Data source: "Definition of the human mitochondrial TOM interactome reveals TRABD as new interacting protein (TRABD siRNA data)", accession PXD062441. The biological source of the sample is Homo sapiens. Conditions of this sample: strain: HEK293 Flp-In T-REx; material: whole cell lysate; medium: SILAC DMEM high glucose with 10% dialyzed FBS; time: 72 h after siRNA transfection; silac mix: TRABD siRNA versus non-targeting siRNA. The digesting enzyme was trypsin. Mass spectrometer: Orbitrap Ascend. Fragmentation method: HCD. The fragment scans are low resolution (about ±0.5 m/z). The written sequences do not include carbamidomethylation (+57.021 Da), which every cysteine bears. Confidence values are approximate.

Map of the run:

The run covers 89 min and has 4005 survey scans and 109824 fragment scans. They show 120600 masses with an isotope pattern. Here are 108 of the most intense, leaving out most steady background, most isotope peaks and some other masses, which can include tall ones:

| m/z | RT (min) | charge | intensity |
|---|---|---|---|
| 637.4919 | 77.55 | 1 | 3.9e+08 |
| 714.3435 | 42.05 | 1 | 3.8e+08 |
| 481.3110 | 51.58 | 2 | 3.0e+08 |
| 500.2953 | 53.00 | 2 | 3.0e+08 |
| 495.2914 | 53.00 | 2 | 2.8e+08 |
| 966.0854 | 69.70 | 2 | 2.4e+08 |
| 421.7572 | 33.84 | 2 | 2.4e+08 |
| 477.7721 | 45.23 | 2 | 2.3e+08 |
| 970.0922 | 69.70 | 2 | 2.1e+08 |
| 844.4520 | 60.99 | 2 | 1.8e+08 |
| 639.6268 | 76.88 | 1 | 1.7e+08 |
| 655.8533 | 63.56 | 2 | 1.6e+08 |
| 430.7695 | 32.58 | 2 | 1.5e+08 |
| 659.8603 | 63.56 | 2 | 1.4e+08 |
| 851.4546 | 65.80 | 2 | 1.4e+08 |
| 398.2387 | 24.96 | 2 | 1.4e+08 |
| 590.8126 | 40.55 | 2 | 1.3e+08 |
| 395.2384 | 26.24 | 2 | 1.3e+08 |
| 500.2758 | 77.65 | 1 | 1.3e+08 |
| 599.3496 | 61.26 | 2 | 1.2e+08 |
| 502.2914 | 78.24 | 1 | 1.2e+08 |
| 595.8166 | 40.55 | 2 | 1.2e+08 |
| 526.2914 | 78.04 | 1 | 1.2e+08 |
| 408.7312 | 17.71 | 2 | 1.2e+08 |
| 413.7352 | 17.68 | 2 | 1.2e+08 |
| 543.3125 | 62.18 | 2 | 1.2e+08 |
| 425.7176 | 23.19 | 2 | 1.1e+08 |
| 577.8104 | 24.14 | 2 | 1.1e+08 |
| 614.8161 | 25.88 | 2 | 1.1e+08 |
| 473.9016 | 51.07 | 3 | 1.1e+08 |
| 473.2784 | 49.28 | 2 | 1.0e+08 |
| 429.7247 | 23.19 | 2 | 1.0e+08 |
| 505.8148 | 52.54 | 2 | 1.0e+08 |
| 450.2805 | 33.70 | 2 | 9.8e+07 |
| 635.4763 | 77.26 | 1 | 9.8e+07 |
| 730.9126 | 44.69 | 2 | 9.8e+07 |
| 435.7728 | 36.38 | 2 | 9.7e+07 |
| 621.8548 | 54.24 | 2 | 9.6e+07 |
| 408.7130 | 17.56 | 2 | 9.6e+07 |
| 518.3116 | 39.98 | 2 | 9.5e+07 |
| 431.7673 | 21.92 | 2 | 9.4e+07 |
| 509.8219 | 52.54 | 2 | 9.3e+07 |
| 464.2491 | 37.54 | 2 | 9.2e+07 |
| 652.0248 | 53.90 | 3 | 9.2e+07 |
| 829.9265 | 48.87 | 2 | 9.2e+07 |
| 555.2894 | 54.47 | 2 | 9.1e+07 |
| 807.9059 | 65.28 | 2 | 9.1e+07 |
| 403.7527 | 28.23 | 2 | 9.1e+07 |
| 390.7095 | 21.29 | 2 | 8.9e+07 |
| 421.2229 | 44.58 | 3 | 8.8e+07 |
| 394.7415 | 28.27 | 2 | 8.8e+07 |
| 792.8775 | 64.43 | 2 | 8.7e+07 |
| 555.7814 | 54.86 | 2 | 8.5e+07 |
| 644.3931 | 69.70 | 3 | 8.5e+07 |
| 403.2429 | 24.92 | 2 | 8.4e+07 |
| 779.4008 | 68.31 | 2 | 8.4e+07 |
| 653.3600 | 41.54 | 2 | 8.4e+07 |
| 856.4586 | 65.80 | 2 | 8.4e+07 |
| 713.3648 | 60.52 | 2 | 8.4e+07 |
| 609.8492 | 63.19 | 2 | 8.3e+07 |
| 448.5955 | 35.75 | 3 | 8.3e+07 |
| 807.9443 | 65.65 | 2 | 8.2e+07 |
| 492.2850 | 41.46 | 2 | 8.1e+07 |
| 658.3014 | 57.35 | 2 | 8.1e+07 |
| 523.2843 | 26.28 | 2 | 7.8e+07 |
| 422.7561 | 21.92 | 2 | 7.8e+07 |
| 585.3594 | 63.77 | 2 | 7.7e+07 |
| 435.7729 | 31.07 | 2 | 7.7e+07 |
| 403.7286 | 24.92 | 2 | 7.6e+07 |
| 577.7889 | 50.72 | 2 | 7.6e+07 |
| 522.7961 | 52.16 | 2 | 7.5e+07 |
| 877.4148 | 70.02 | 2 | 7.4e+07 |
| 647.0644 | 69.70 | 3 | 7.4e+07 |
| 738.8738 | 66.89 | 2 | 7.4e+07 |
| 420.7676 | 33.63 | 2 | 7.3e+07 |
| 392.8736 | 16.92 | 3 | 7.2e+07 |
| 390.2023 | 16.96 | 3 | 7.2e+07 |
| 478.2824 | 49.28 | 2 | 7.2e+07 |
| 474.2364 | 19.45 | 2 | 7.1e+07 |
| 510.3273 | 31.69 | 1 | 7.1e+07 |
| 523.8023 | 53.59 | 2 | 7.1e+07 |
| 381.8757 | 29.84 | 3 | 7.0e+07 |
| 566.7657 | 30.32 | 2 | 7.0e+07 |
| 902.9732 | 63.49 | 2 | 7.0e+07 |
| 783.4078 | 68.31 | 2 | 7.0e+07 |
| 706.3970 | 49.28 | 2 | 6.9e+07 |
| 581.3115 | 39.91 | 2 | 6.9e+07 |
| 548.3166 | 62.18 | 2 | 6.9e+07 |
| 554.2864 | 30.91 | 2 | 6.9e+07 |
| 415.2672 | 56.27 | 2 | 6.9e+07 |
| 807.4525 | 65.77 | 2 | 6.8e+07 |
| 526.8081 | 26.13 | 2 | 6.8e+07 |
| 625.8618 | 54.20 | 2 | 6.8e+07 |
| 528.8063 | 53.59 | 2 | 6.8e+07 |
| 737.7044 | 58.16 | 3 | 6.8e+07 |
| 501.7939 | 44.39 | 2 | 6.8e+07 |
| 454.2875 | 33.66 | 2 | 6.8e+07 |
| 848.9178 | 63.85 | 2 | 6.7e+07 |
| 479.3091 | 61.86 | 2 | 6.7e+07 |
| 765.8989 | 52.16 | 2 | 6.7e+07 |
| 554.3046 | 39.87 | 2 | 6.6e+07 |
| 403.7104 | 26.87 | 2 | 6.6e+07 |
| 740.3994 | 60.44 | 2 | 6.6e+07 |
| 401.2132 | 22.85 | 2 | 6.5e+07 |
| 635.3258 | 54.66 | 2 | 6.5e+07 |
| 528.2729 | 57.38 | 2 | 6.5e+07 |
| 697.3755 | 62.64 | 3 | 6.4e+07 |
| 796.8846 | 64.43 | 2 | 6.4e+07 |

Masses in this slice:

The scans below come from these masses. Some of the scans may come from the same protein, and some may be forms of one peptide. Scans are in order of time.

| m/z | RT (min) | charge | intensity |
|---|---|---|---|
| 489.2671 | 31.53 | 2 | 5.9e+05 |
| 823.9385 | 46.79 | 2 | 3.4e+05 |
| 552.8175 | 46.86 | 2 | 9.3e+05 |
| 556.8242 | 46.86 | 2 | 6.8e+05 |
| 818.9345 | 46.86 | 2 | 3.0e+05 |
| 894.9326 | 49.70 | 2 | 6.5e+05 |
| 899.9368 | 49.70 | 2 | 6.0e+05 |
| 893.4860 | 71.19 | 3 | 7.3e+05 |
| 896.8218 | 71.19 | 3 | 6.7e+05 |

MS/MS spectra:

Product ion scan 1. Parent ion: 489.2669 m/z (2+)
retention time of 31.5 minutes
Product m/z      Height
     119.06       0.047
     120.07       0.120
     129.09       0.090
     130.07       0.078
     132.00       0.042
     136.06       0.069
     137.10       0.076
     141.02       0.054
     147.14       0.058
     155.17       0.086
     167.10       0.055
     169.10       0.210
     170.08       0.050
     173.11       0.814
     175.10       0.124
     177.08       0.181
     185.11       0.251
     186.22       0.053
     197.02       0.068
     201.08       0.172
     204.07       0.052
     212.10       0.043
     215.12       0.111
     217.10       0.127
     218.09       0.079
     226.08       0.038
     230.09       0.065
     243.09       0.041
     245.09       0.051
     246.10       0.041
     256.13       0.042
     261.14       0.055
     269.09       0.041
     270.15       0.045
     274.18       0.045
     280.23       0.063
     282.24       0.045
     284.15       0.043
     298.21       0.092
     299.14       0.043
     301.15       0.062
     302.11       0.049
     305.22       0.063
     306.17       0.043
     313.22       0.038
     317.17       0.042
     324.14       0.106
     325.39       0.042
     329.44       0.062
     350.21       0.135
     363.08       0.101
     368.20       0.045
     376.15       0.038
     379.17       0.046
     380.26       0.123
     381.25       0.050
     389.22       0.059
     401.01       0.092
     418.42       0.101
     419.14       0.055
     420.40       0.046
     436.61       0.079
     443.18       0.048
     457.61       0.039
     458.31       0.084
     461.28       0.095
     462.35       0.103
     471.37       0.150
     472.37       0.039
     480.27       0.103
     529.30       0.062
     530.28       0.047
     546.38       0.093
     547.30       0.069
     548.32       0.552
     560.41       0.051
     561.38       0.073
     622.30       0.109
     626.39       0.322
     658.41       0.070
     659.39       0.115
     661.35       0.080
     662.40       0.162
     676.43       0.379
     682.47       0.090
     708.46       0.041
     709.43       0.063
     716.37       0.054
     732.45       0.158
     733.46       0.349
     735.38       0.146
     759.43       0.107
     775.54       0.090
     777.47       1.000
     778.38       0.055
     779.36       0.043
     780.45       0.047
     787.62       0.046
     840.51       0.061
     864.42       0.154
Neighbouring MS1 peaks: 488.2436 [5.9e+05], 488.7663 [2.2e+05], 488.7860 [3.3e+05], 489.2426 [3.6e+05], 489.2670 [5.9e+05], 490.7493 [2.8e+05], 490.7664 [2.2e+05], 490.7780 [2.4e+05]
Assignment: SLTQSYLR(+10)
ID confidence: secure, 99%
Lower-ranked matches: none
Protein: Nuclear pore complex protein Nup98-Nup96 (NUP98, P52948)
Assigned peaks:
  185.11 y(1) +R(+10)
  298.21 y(2) +L
  461.28 y(3) +Y
  548.32 y(4) +S
  676.43 y(5) +Q
  777.47 y(6) +T
  201.08 b(2) +SL
  167.10 y(1)-H2O
  280.23 y(2)-H2O
  658.41 y(5)-H2O
  659.39 y(5)-NH3
  759.43 y(6)-H2O
  284.15 b(3)-H2O
  662.40 b(6)-H2O
  173.11 a(2)
  274.18 a(3)
  480.27 parent-H2O 2+
  136.06 imm Y
  778.38 y(6) isotope

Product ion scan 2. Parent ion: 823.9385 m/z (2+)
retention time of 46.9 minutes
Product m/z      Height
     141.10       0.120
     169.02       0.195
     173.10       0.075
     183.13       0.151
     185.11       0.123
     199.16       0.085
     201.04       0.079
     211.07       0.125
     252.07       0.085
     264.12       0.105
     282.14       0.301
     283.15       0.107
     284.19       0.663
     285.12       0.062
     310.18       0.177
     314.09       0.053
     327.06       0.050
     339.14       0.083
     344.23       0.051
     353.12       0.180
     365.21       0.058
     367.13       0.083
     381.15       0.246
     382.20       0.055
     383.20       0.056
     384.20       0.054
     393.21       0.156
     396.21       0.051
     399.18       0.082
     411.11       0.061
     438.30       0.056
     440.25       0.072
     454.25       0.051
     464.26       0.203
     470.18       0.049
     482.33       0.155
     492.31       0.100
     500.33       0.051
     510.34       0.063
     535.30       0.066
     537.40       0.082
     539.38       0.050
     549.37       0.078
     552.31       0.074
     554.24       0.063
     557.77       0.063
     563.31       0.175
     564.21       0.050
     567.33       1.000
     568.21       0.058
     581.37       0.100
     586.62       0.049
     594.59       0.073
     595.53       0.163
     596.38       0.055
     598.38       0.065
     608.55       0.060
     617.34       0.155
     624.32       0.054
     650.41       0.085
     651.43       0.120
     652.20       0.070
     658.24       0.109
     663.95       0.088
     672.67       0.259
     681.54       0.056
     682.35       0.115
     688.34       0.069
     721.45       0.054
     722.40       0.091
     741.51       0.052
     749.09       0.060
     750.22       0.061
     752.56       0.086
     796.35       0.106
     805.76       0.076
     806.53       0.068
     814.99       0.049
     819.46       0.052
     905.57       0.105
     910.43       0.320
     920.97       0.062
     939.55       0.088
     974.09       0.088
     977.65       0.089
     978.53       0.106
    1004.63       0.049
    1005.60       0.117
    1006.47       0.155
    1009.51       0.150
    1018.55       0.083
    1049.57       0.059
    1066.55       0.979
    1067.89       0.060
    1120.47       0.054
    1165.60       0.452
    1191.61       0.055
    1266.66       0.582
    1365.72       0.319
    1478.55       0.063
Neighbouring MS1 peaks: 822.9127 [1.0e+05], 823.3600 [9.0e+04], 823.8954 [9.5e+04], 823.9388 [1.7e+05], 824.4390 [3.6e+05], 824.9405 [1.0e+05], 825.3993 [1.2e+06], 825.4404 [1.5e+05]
Assignment: APIVTVGVNNDPADVR(+10)
ID confidence: secure, 99%
Lower-ranked matches: none
Protein: Condensin complex subunit 3 (NCAPG, Q9BPX3)
Assigned peaks:
  185.11 y(1) +R(+10)
  284.19 y(2) +V
  399.18 y(3) +D
  470.18 y(4) +A
  567.33 y(5) +P
  682.35 y(6) +D
  796.35 y(7) +N
  910.43 y(8) +N
  1009.51 y(9) +V
  1066.55 y(10) +G
  1165.60 y(11) +V
  1266.66 y(12) +T
  1365.72 y(13) +V
  169.02 b(2) +AP
  282.14 b(3) +I
  482.33 b(5) +VT
  581.37 b(6) +V
  549.37 y(5)-H2O
  1049.57 y(10)-NH3
  264.12 b(3)-H2O
  464.26 b(5)-H2O
  563.31 b(6)-H2O
  141.10 a(2)
  454.25 a(5)
  381.15 b(4) or y(3)-H2O
  814.99 parent-H2O 2+
  564.21 b(6)-H2O isotope
  568.21 y(5) isotope

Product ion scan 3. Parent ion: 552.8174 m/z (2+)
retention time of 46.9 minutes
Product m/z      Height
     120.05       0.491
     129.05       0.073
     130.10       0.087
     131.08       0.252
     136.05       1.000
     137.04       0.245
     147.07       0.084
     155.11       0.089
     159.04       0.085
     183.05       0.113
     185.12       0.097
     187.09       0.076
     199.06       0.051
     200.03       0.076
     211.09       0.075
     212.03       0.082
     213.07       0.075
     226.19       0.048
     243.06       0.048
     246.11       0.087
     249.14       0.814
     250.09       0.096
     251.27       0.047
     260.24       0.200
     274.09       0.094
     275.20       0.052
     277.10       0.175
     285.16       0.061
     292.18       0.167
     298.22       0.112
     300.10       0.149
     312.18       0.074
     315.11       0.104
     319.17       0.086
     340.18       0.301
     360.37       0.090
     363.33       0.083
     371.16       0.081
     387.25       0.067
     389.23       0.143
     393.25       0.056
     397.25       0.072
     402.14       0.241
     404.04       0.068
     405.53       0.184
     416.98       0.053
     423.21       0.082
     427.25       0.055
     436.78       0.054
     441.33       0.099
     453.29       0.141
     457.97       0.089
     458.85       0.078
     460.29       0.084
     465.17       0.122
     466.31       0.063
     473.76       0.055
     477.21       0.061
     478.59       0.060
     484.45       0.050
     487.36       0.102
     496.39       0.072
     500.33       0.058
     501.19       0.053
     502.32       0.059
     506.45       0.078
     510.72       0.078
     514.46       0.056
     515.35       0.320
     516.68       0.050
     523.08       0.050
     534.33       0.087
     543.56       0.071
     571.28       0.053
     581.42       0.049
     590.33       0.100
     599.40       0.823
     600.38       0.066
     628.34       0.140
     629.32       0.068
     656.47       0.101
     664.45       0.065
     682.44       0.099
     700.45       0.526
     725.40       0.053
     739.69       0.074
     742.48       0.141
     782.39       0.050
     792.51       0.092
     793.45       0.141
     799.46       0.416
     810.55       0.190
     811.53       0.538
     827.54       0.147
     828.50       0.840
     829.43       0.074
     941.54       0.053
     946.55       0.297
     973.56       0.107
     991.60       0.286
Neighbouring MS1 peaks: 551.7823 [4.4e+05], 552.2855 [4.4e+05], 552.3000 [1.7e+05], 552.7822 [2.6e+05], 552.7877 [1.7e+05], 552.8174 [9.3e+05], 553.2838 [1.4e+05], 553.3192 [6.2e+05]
Assignment: LYQTPLELK
ID confidence: secure, 99%
Lower-ranked matches: none
Protein: Nuclear pore complex protein Nup98-Nup96 (NUP98, P52948)
Assigned peaks:
  147.07 y(1) +K
  260.24 y(2) +L
  389.23 y(3) +E
  502.32 y(4) +L
  599.40 y(5) +P
  700.45 y(6) +T
  828.50 y(7) +Q
  991.60 y(8) +Y
  496.39 y(8) 2+
  277.10 b(2) +LY
  129.05 y(1)-H2O
  130.10 y(1)-NH3
  581.42 y(5)-H2O
  682.44 y(6)-H2O
  973.56 y(8)-H2O
  387.25 b(3)-H2O
  827.54 b(7)-H2O
  941.54 b(8)-NH3
  249.14 a(2)
  136.05 imm Y
  600.38 y(5) isotope
  829.43 y(7) isotope

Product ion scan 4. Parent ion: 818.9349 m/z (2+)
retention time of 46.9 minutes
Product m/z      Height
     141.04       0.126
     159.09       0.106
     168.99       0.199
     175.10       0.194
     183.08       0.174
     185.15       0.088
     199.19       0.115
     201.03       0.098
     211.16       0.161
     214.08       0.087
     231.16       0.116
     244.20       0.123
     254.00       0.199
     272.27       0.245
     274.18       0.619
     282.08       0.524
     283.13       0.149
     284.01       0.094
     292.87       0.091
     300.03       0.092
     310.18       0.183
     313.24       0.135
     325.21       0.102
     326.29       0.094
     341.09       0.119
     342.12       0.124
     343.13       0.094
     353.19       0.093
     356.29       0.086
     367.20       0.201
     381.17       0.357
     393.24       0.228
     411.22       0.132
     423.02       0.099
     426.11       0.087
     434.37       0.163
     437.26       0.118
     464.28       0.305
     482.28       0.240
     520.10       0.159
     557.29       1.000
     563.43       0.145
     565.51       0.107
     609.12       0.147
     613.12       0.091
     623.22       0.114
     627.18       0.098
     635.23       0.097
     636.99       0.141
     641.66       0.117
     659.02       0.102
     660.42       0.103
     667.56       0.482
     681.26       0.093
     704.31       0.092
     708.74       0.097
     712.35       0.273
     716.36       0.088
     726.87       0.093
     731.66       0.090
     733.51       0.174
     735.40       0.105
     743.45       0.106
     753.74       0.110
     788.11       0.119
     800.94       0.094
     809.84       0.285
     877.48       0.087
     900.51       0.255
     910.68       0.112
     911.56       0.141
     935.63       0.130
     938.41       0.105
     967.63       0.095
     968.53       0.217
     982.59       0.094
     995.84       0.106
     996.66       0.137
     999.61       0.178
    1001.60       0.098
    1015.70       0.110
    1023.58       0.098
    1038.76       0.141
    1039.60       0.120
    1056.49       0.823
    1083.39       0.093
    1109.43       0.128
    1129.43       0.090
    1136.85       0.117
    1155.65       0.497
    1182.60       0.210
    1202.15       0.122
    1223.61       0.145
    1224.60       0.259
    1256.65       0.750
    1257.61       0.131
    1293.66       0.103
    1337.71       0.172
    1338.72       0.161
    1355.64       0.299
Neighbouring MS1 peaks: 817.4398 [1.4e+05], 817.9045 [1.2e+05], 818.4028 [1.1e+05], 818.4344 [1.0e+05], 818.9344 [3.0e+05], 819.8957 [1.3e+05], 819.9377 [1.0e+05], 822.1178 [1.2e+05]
Relative to scan 2, the neutral mass is about 10.01 Da lighter. Shared peaks include scan 2's b(2), b(3) and b(5). Shifted by that mass: scan 2's y(1) to 175.10, y(2) to 274.18, y(5) to 557.29, y(8) to 900.51, y(9) to 999.61.
Assignment: APIVTVGVNNDPADVR
ID confidence: secure, 99%
Lower-ranked matches: none
Protein: Condensin complex subunit 3 (NCAPG, Q9BPX3)
Assigned peaks:
  175.10 y(1) +R
  274.18 y(2) +V
  557.29 y(5) +PAD
  900.51 y(8) +NND
  999.61 y(9) +V
  1056.49 y(10) +G
  1155.65 y(11) +V
  1256.65 y(12) +T
  1355.64 y(13) +V
  168.99 b(2) +AP
  282.08 b(3) +I
  381.17 b(4) +V
  482.28 b(5) +T
  1337.71 y(13)-H2O
  464.28 b(5)-H2O
  563.43 b(6)-H2O
  141.04 a(2)
  353.19 a(4)
  809.84 parent-H2O 2+
  1257.61 y(12) isotope
  1338.72 y(13)-H2O isotope

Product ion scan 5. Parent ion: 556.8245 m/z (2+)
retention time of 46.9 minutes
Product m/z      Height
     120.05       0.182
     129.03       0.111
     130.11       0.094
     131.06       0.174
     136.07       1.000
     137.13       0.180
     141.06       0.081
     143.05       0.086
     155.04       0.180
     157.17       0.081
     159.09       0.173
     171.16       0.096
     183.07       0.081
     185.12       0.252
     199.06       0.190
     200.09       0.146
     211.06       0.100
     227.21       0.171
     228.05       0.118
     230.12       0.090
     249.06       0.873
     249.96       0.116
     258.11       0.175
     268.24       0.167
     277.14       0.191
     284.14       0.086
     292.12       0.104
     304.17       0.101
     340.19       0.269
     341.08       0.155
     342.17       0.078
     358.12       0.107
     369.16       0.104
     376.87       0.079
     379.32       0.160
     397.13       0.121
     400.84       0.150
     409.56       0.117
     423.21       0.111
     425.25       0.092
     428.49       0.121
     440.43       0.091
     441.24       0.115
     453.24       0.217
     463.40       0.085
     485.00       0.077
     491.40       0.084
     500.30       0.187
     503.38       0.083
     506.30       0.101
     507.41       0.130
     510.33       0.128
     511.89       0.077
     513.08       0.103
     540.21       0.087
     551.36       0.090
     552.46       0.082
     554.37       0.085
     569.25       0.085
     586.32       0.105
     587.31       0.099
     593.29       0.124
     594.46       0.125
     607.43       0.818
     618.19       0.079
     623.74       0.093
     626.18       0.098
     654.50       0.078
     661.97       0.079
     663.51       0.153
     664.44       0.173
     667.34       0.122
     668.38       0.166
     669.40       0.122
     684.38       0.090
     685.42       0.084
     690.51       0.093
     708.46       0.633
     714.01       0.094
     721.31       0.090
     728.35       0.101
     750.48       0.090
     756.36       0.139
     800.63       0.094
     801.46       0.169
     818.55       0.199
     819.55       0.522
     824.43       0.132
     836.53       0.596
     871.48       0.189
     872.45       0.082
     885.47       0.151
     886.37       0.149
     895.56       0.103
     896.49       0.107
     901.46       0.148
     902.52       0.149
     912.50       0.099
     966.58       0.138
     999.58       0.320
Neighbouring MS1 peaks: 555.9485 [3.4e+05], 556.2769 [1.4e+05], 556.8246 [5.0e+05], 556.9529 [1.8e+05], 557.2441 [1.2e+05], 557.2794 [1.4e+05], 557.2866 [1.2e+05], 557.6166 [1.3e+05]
Relative to scan 3, the neutral mass is about 8.01 Da heavier. Recurring here: scan 3's b(2). Shifted by that mass: scan 3's y(2) to 268.24, y(4) to 510.33, y(5) to 607.43, y(6) to 708.46, y(7) to 836.53.
Assignment: LYQTPLELK(+8)
ID confidence: secure, 99%
Lower-ranked matches: none
Protein: Nuclear pore complex protein Nup98-Nup96 (NUP98, P52948)
Assigned peaks:
  268.24 y(2) +LK(+8)
  510.33 y(4) +LE
  607.43 y(5) +P
  708.46 y(6) +T
  836.53 y(7) +Q
  999.58 y(8) +Y
  277.14 b(2) +LY
  506.30 b(4) +QT
  818.55 y(7)-H2O
  586.32 b(5)-NH3
  249.06 a(2)
  136.07 imm Y

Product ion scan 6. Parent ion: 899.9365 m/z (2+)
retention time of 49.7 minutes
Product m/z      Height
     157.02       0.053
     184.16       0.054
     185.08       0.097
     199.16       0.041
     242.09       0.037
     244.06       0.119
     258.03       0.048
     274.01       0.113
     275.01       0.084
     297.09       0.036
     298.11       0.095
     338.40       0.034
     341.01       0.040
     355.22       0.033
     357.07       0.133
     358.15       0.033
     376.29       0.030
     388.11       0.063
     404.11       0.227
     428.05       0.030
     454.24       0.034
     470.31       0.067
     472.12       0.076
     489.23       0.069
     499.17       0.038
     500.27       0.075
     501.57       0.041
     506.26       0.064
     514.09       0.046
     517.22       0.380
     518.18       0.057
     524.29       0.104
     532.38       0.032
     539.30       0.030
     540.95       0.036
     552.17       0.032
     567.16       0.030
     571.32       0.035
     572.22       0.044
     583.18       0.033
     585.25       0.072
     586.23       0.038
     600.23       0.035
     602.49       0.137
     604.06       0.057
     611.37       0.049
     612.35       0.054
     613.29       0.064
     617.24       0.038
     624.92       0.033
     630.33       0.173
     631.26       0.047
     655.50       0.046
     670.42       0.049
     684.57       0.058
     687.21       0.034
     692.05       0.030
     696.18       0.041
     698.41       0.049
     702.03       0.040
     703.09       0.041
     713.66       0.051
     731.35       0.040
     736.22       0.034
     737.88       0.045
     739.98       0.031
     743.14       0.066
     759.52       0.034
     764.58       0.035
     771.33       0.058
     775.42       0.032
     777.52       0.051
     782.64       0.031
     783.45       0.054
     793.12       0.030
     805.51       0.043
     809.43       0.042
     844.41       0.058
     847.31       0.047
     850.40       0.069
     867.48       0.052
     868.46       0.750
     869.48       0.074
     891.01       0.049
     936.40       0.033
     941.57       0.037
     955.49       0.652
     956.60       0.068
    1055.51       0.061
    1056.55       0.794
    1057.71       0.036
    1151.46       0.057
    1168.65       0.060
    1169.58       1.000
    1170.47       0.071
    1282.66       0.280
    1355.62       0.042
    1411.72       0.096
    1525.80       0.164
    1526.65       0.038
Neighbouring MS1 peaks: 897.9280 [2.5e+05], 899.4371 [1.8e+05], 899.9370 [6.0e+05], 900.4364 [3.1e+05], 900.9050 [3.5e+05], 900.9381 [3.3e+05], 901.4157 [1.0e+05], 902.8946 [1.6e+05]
Assignment: ICNEILTSPCSPEIR(+10)
ID confidence: secure, 99%
Lower-ranked matches: none
Protein: Condensin complex subunit 3 (NCAPG, Q9BPX3)
Assigned peaks:
  185.08 y(1) +R(+10)
  298.11 y(2) +I
  524.29 y(4) +PE
  611.37 y(5) +S
  771.33 y(6) +C
  868.46 y(7) +P
  955.49 y(8) +S
  1056.55 y(9) +T
  1169.58 y(10) +L
  1282.66 y(11) +I
  1411.72 y(12) +E
  1525.80 y(13) +N
  274.01 b(2) +IC
  388.11 b(3) +N
  517.22 b(4) +E
  630.33 b(5) +I
  844.41 b(7) +LT
  506.26 y(4)-H2O
  850.40 y(7)-H2O
  499.17 b(4)-H2O
  500.27 b(4)-NH3
  612.35 b(5)-H2O
  613.29 b(5)-NH3
  1355.62 b(12)-NH3
  489.23 a(4)
  518.18 b(4) isotope
  631.26 b(5) isotope
  869.48 y(7) isotope
  956.60 y(8) isotope
  1057.71 y(9) isotope
  1526.65 y(13) isotope

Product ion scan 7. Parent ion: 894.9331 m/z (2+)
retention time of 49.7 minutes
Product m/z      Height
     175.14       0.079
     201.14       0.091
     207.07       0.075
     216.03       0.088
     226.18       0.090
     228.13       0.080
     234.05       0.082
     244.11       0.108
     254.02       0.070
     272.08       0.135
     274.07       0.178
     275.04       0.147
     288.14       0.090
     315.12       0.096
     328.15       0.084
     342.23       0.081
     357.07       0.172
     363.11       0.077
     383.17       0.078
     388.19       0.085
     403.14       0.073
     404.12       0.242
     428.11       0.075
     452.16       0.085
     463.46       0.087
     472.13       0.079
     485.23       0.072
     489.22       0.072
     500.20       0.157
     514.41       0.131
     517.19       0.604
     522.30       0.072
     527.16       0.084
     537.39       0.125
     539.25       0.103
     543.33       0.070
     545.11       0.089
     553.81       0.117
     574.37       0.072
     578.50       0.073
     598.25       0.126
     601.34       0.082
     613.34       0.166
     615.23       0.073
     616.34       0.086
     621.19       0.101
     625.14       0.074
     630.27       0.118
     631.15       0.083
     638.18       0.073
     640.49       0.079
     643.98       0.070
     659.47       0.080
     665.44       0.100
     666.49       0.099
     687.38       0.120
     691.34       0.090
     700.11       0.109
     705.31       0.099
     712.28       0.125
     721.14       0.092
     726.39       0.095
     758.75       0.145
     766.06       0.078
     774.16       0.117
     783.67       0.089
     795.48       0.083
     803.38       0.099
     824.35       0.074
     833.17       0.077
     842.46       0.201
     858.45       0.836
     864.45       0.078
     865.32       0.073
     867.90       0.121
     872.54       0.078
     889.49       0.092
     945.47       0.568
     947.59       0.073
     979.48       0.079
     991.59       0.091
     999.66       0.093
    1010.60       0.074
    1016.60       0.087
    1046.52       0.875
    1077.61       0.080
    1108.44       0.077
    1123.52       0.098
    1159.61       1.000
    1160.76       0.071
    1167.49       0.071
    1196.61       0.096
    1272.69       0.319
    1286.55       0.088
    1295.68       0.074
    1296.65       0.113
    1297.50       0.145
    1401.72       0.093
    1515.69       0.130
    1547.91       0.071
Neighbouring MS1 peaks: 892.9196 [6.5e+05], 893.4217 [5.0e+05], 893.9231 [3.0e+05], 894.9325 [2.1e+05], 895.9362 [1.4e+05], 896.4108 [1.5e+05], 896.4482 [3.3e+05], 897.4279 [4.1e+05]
Against scan 6, the neutral mass is about 10.01 Da lighter. Shared peaks include that scan's b(2), b(3), b(4) and b(5). Moved by the same mass: scan 6's y(1) to 175.14, y(2) to 288.14, y(4) to 514.41, y(5) to 601.34, y(7) to 858.45.
Assignment: ICNEILTSPCSPEIR
ID confidence: secure, 99%
Lower-ranked matches: none
Protein: Condensin complex subunit 3 (NCAPG, Q9BPX3)
Assigned peaks:
  175.14 y(1) +R
  288.14 y(2) +I
  514.41 y(4) +PE
  601.34 y(5) +S
  858.45 y(7) +PC
  945.47 y(8) +S
  1046.52 y(9) +T
  1159.61 y(10) +L
  1272.69 y(11) +I
  1401.72 y(12) +E
  1515.69 y(13) +N
  274.07 b(2) +IC
  388.19 b(3) +N
  517.19 b(4) +E
  630.27 b(5) +I
  500.20 b(4)-NH3
  613.34 b(5)-NH3
  726.39 b(6)-NH3
  1010.60 b(9)-H2O
  489.22 a(4)
  1160.76 y(10) isotope

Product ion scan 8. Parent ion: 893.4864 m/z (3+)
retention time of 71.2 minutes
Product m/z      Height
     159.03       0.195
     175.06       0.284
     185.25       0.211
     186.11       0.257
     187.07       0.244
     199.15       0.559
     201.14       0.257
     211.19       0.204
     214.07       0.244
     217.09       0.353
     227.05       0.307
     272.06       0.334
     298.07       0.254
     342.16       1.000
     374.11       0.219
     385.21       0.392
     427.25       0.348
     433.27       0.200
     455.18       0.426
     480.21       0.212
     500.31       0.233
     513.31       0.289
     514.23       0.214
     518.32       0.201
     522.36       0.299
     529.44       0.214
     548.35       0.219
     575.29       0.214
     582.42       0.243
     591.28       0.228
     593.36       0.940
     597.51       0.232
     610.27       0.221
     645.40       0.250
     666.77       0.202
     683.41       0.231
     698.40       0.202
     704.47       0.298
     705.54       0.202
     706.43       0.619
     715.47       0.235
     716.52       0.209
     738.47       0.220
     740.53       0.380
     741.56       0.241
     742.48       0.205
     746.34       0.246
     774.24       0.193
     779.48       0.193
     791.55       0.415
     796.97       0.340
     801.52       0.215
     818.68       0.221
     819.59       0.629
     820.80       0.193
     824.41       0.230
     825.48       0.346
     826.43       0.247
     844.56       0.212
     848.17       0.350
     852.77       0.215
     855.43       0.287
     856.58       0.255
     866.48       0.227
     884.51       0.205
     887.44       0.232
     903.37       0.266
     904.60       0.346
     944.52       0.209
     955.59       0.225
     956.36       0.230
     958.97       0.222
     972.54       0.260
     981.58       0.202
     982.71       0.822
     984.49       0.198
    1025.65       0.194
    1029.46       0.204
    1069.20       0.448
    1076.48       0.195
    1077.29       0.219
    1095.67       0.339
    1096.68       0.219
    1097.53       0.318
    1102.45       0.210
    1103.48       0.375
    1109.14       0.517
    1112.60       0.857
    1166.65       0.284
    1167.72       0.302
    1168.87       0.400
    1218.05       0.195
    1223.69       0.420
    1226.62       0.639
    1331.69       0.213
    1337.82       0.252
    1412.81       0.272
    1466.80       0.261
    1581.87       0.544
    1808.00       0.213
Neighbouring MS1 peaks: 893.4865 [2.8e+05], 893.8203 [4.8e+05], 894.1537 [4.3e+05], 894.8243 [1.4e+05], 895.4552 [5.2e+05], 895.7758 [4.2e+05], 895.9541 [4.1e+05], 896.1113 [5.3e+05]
Assignment: LLDLSSNQLIDENQLYLIAHLPR
ID confidence: secure, 99%
Lower-ranked matches: none
Protein: Tubulin-specific chaperone E (TBCE, Q15813)
Assigned peaks:
  175.06 y(1) +R
  272.06 y(2) +P
  385.21 y(3) +L
  522.36 y(4) +H
  593.36 y(5) +A
  706.43 y(6) +I
  819.59 y(7) +L
  982.71 y(8) +Y
  1095.67 y(9) +L
  548.35 y(9) 2+
  1223.69 y(10) +Q
  1337.82 y(11) +N
  1466.80 y(12) +E
  1581.87 y(13) +D
  791.55 y(13) 2+
  848.17 y(14) 2+ +I
  1808.00 y(15) +L
  904.60 y(15) 2+
  1025.65 y(17) 2+ +NQ
  1069.20 y(18) 2+ +S
  1112.60 y(19) 2+ +S
  1168.87 y(20) 2+ +L
  1226.62 y(21) 2+ +D
  227.05 b(2) +LL
  342.16 b(3) +D
  455.18 b(4) +L
  984.49 b(9)
  1097.53 b(10) +I
  801.52 y(7)-H2O
  199.15 a(2)
  887.44 parent-H2O 3+
  1096.68 y(9) isotope

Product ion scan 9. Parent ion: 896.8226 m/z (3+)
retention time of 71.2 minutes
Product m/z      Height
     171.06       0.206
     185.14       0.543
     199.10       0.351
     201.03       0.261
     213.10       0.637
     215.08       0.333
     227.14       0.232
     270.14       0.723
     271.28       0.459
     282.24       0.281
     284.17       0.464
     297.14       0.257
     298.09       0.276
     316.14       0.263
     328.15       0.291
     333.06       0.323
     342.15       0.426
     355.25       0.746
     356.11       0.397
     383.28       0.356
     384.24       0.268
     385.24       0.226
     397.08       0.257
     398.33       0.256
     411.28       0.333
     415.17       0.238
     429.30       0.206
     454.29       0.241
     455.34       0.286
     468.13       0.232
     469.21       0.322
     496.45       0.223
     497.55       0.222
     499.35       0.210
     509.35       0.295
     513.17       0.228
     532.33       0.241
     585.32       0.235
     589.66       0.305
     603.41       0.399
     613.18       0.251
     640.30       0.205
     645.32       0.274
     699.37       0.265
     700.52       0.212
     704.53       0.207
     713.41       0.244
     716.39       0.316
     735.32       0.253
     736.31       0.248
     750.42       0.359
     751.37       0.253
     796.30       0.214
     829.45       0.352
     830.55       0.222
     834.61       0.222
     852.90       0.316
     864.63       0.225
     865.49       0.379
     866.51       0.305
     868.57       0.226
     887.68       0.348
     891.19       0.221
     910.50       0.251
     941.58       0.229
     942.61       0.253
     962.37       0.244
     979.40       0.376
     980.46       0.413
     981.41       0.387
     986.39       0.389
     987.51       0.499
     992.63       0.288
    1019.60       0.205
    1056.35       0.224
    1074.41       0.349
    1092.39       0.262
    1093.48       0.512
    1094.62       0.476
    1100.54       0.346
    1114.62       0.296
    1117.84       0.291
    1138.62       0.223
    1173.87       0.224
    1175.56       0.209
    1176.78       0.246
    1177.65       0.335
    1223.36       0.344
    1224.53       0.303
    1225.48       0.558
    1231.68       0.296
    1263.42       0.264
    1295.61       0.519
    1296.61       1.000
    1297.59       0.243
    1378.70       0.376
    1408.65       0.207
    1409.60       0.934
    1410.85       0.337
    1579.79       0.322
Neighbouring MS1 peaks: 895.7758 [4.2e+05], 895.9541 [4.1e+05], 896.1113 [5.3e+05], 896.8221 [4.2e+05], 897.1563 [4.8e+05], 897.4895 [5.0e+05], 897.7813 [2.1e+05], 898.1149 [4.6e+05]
Against scan 8, the neutral mass is about 10.01 Da heavier. Recurring here: scan 8's b(2), b(3) and b(4). Shifted by that mass: scan 8's y(1) to 185.14, y(2) to 282.24, y(4) to 532.33, y(5) to 603.41, y(6) to 716.39.
Assignment: LLDLSSNQLIDENQLYLIAHLPR(+10)
ID confidence: secure, 99%
Lower-ranked matches: none
Protein: Tubulin-specific chaperone E (TBCE, Q15813)
Assigned peaks:
  185.14 y(1) +R(+10)
  282.24 y(2) +P
  532.33 y(4) +HL
  603.41 y(5) +A
  716.39 y(6) +I
  829.45 y(7) +L
  992.63 y(8) +Y
  796.30 y(13) 2+
  852.90 y(14) 2+ +I
  1074.41 y(18) 2+
  1117.84 y(19) 2+ +S
  1231.68 y(21) 2+ +DL
  227.14 b(2) +LL
  342.15 b(3) +D
  455.34 b(4) +L
  987.51 b(17) 2+
  585.32 y(5)-H2O
  699.37 y(6)-NH3
  1138.62 b(20)-H2O 2+
  199.10 a(2)
  891.19 parent-H2O 3+
  830.55 y(7) isotope

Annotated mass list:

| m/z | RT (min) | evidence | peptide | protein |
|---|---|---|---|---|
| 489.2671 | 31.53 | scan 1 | SLTQSYLR(+10) | NUP98 |
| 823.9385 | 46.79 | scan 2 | APIVTVGVNNDPADVR(+10) | NCAPG |
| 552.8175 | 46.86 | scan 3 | LYQTPLELK | NUP98 |
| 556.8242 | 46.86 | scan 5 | LYQTPLELK(+8) | NUP98 |
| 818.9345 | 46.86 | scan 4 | APIVTVGVNNDPADVR | NCAPG |
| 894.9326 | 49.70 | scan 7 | ICNEILTSPCSPEIR | NCAPG |
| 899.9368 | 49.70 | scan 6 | ICNEILTSPCSPEIR(+10) | NCAPG |
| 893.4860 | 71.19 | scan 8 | LLDLSSNQLIDENQLYLIAHLPR | TBCE |
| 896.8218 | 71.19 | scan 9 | LLDLSSNQLIDENQLYLIAHLPR(+10) | TBCE |

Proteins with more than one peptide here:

- Scans 1, 3 and 5: 2 peptides of Nuclear pore complex protein Nup98-Nup96 (NUP98, P52948). These scans cover residues 1214-1222 and 1803-1810 of its 1817 residues.
- Scans 2, 4, 6 and 7: 2 peptides of Condensin complex subunit 3 (NCAPG, Q9BPX3). These scans cover residues 471-486 and 834-848 of its 1015 residues.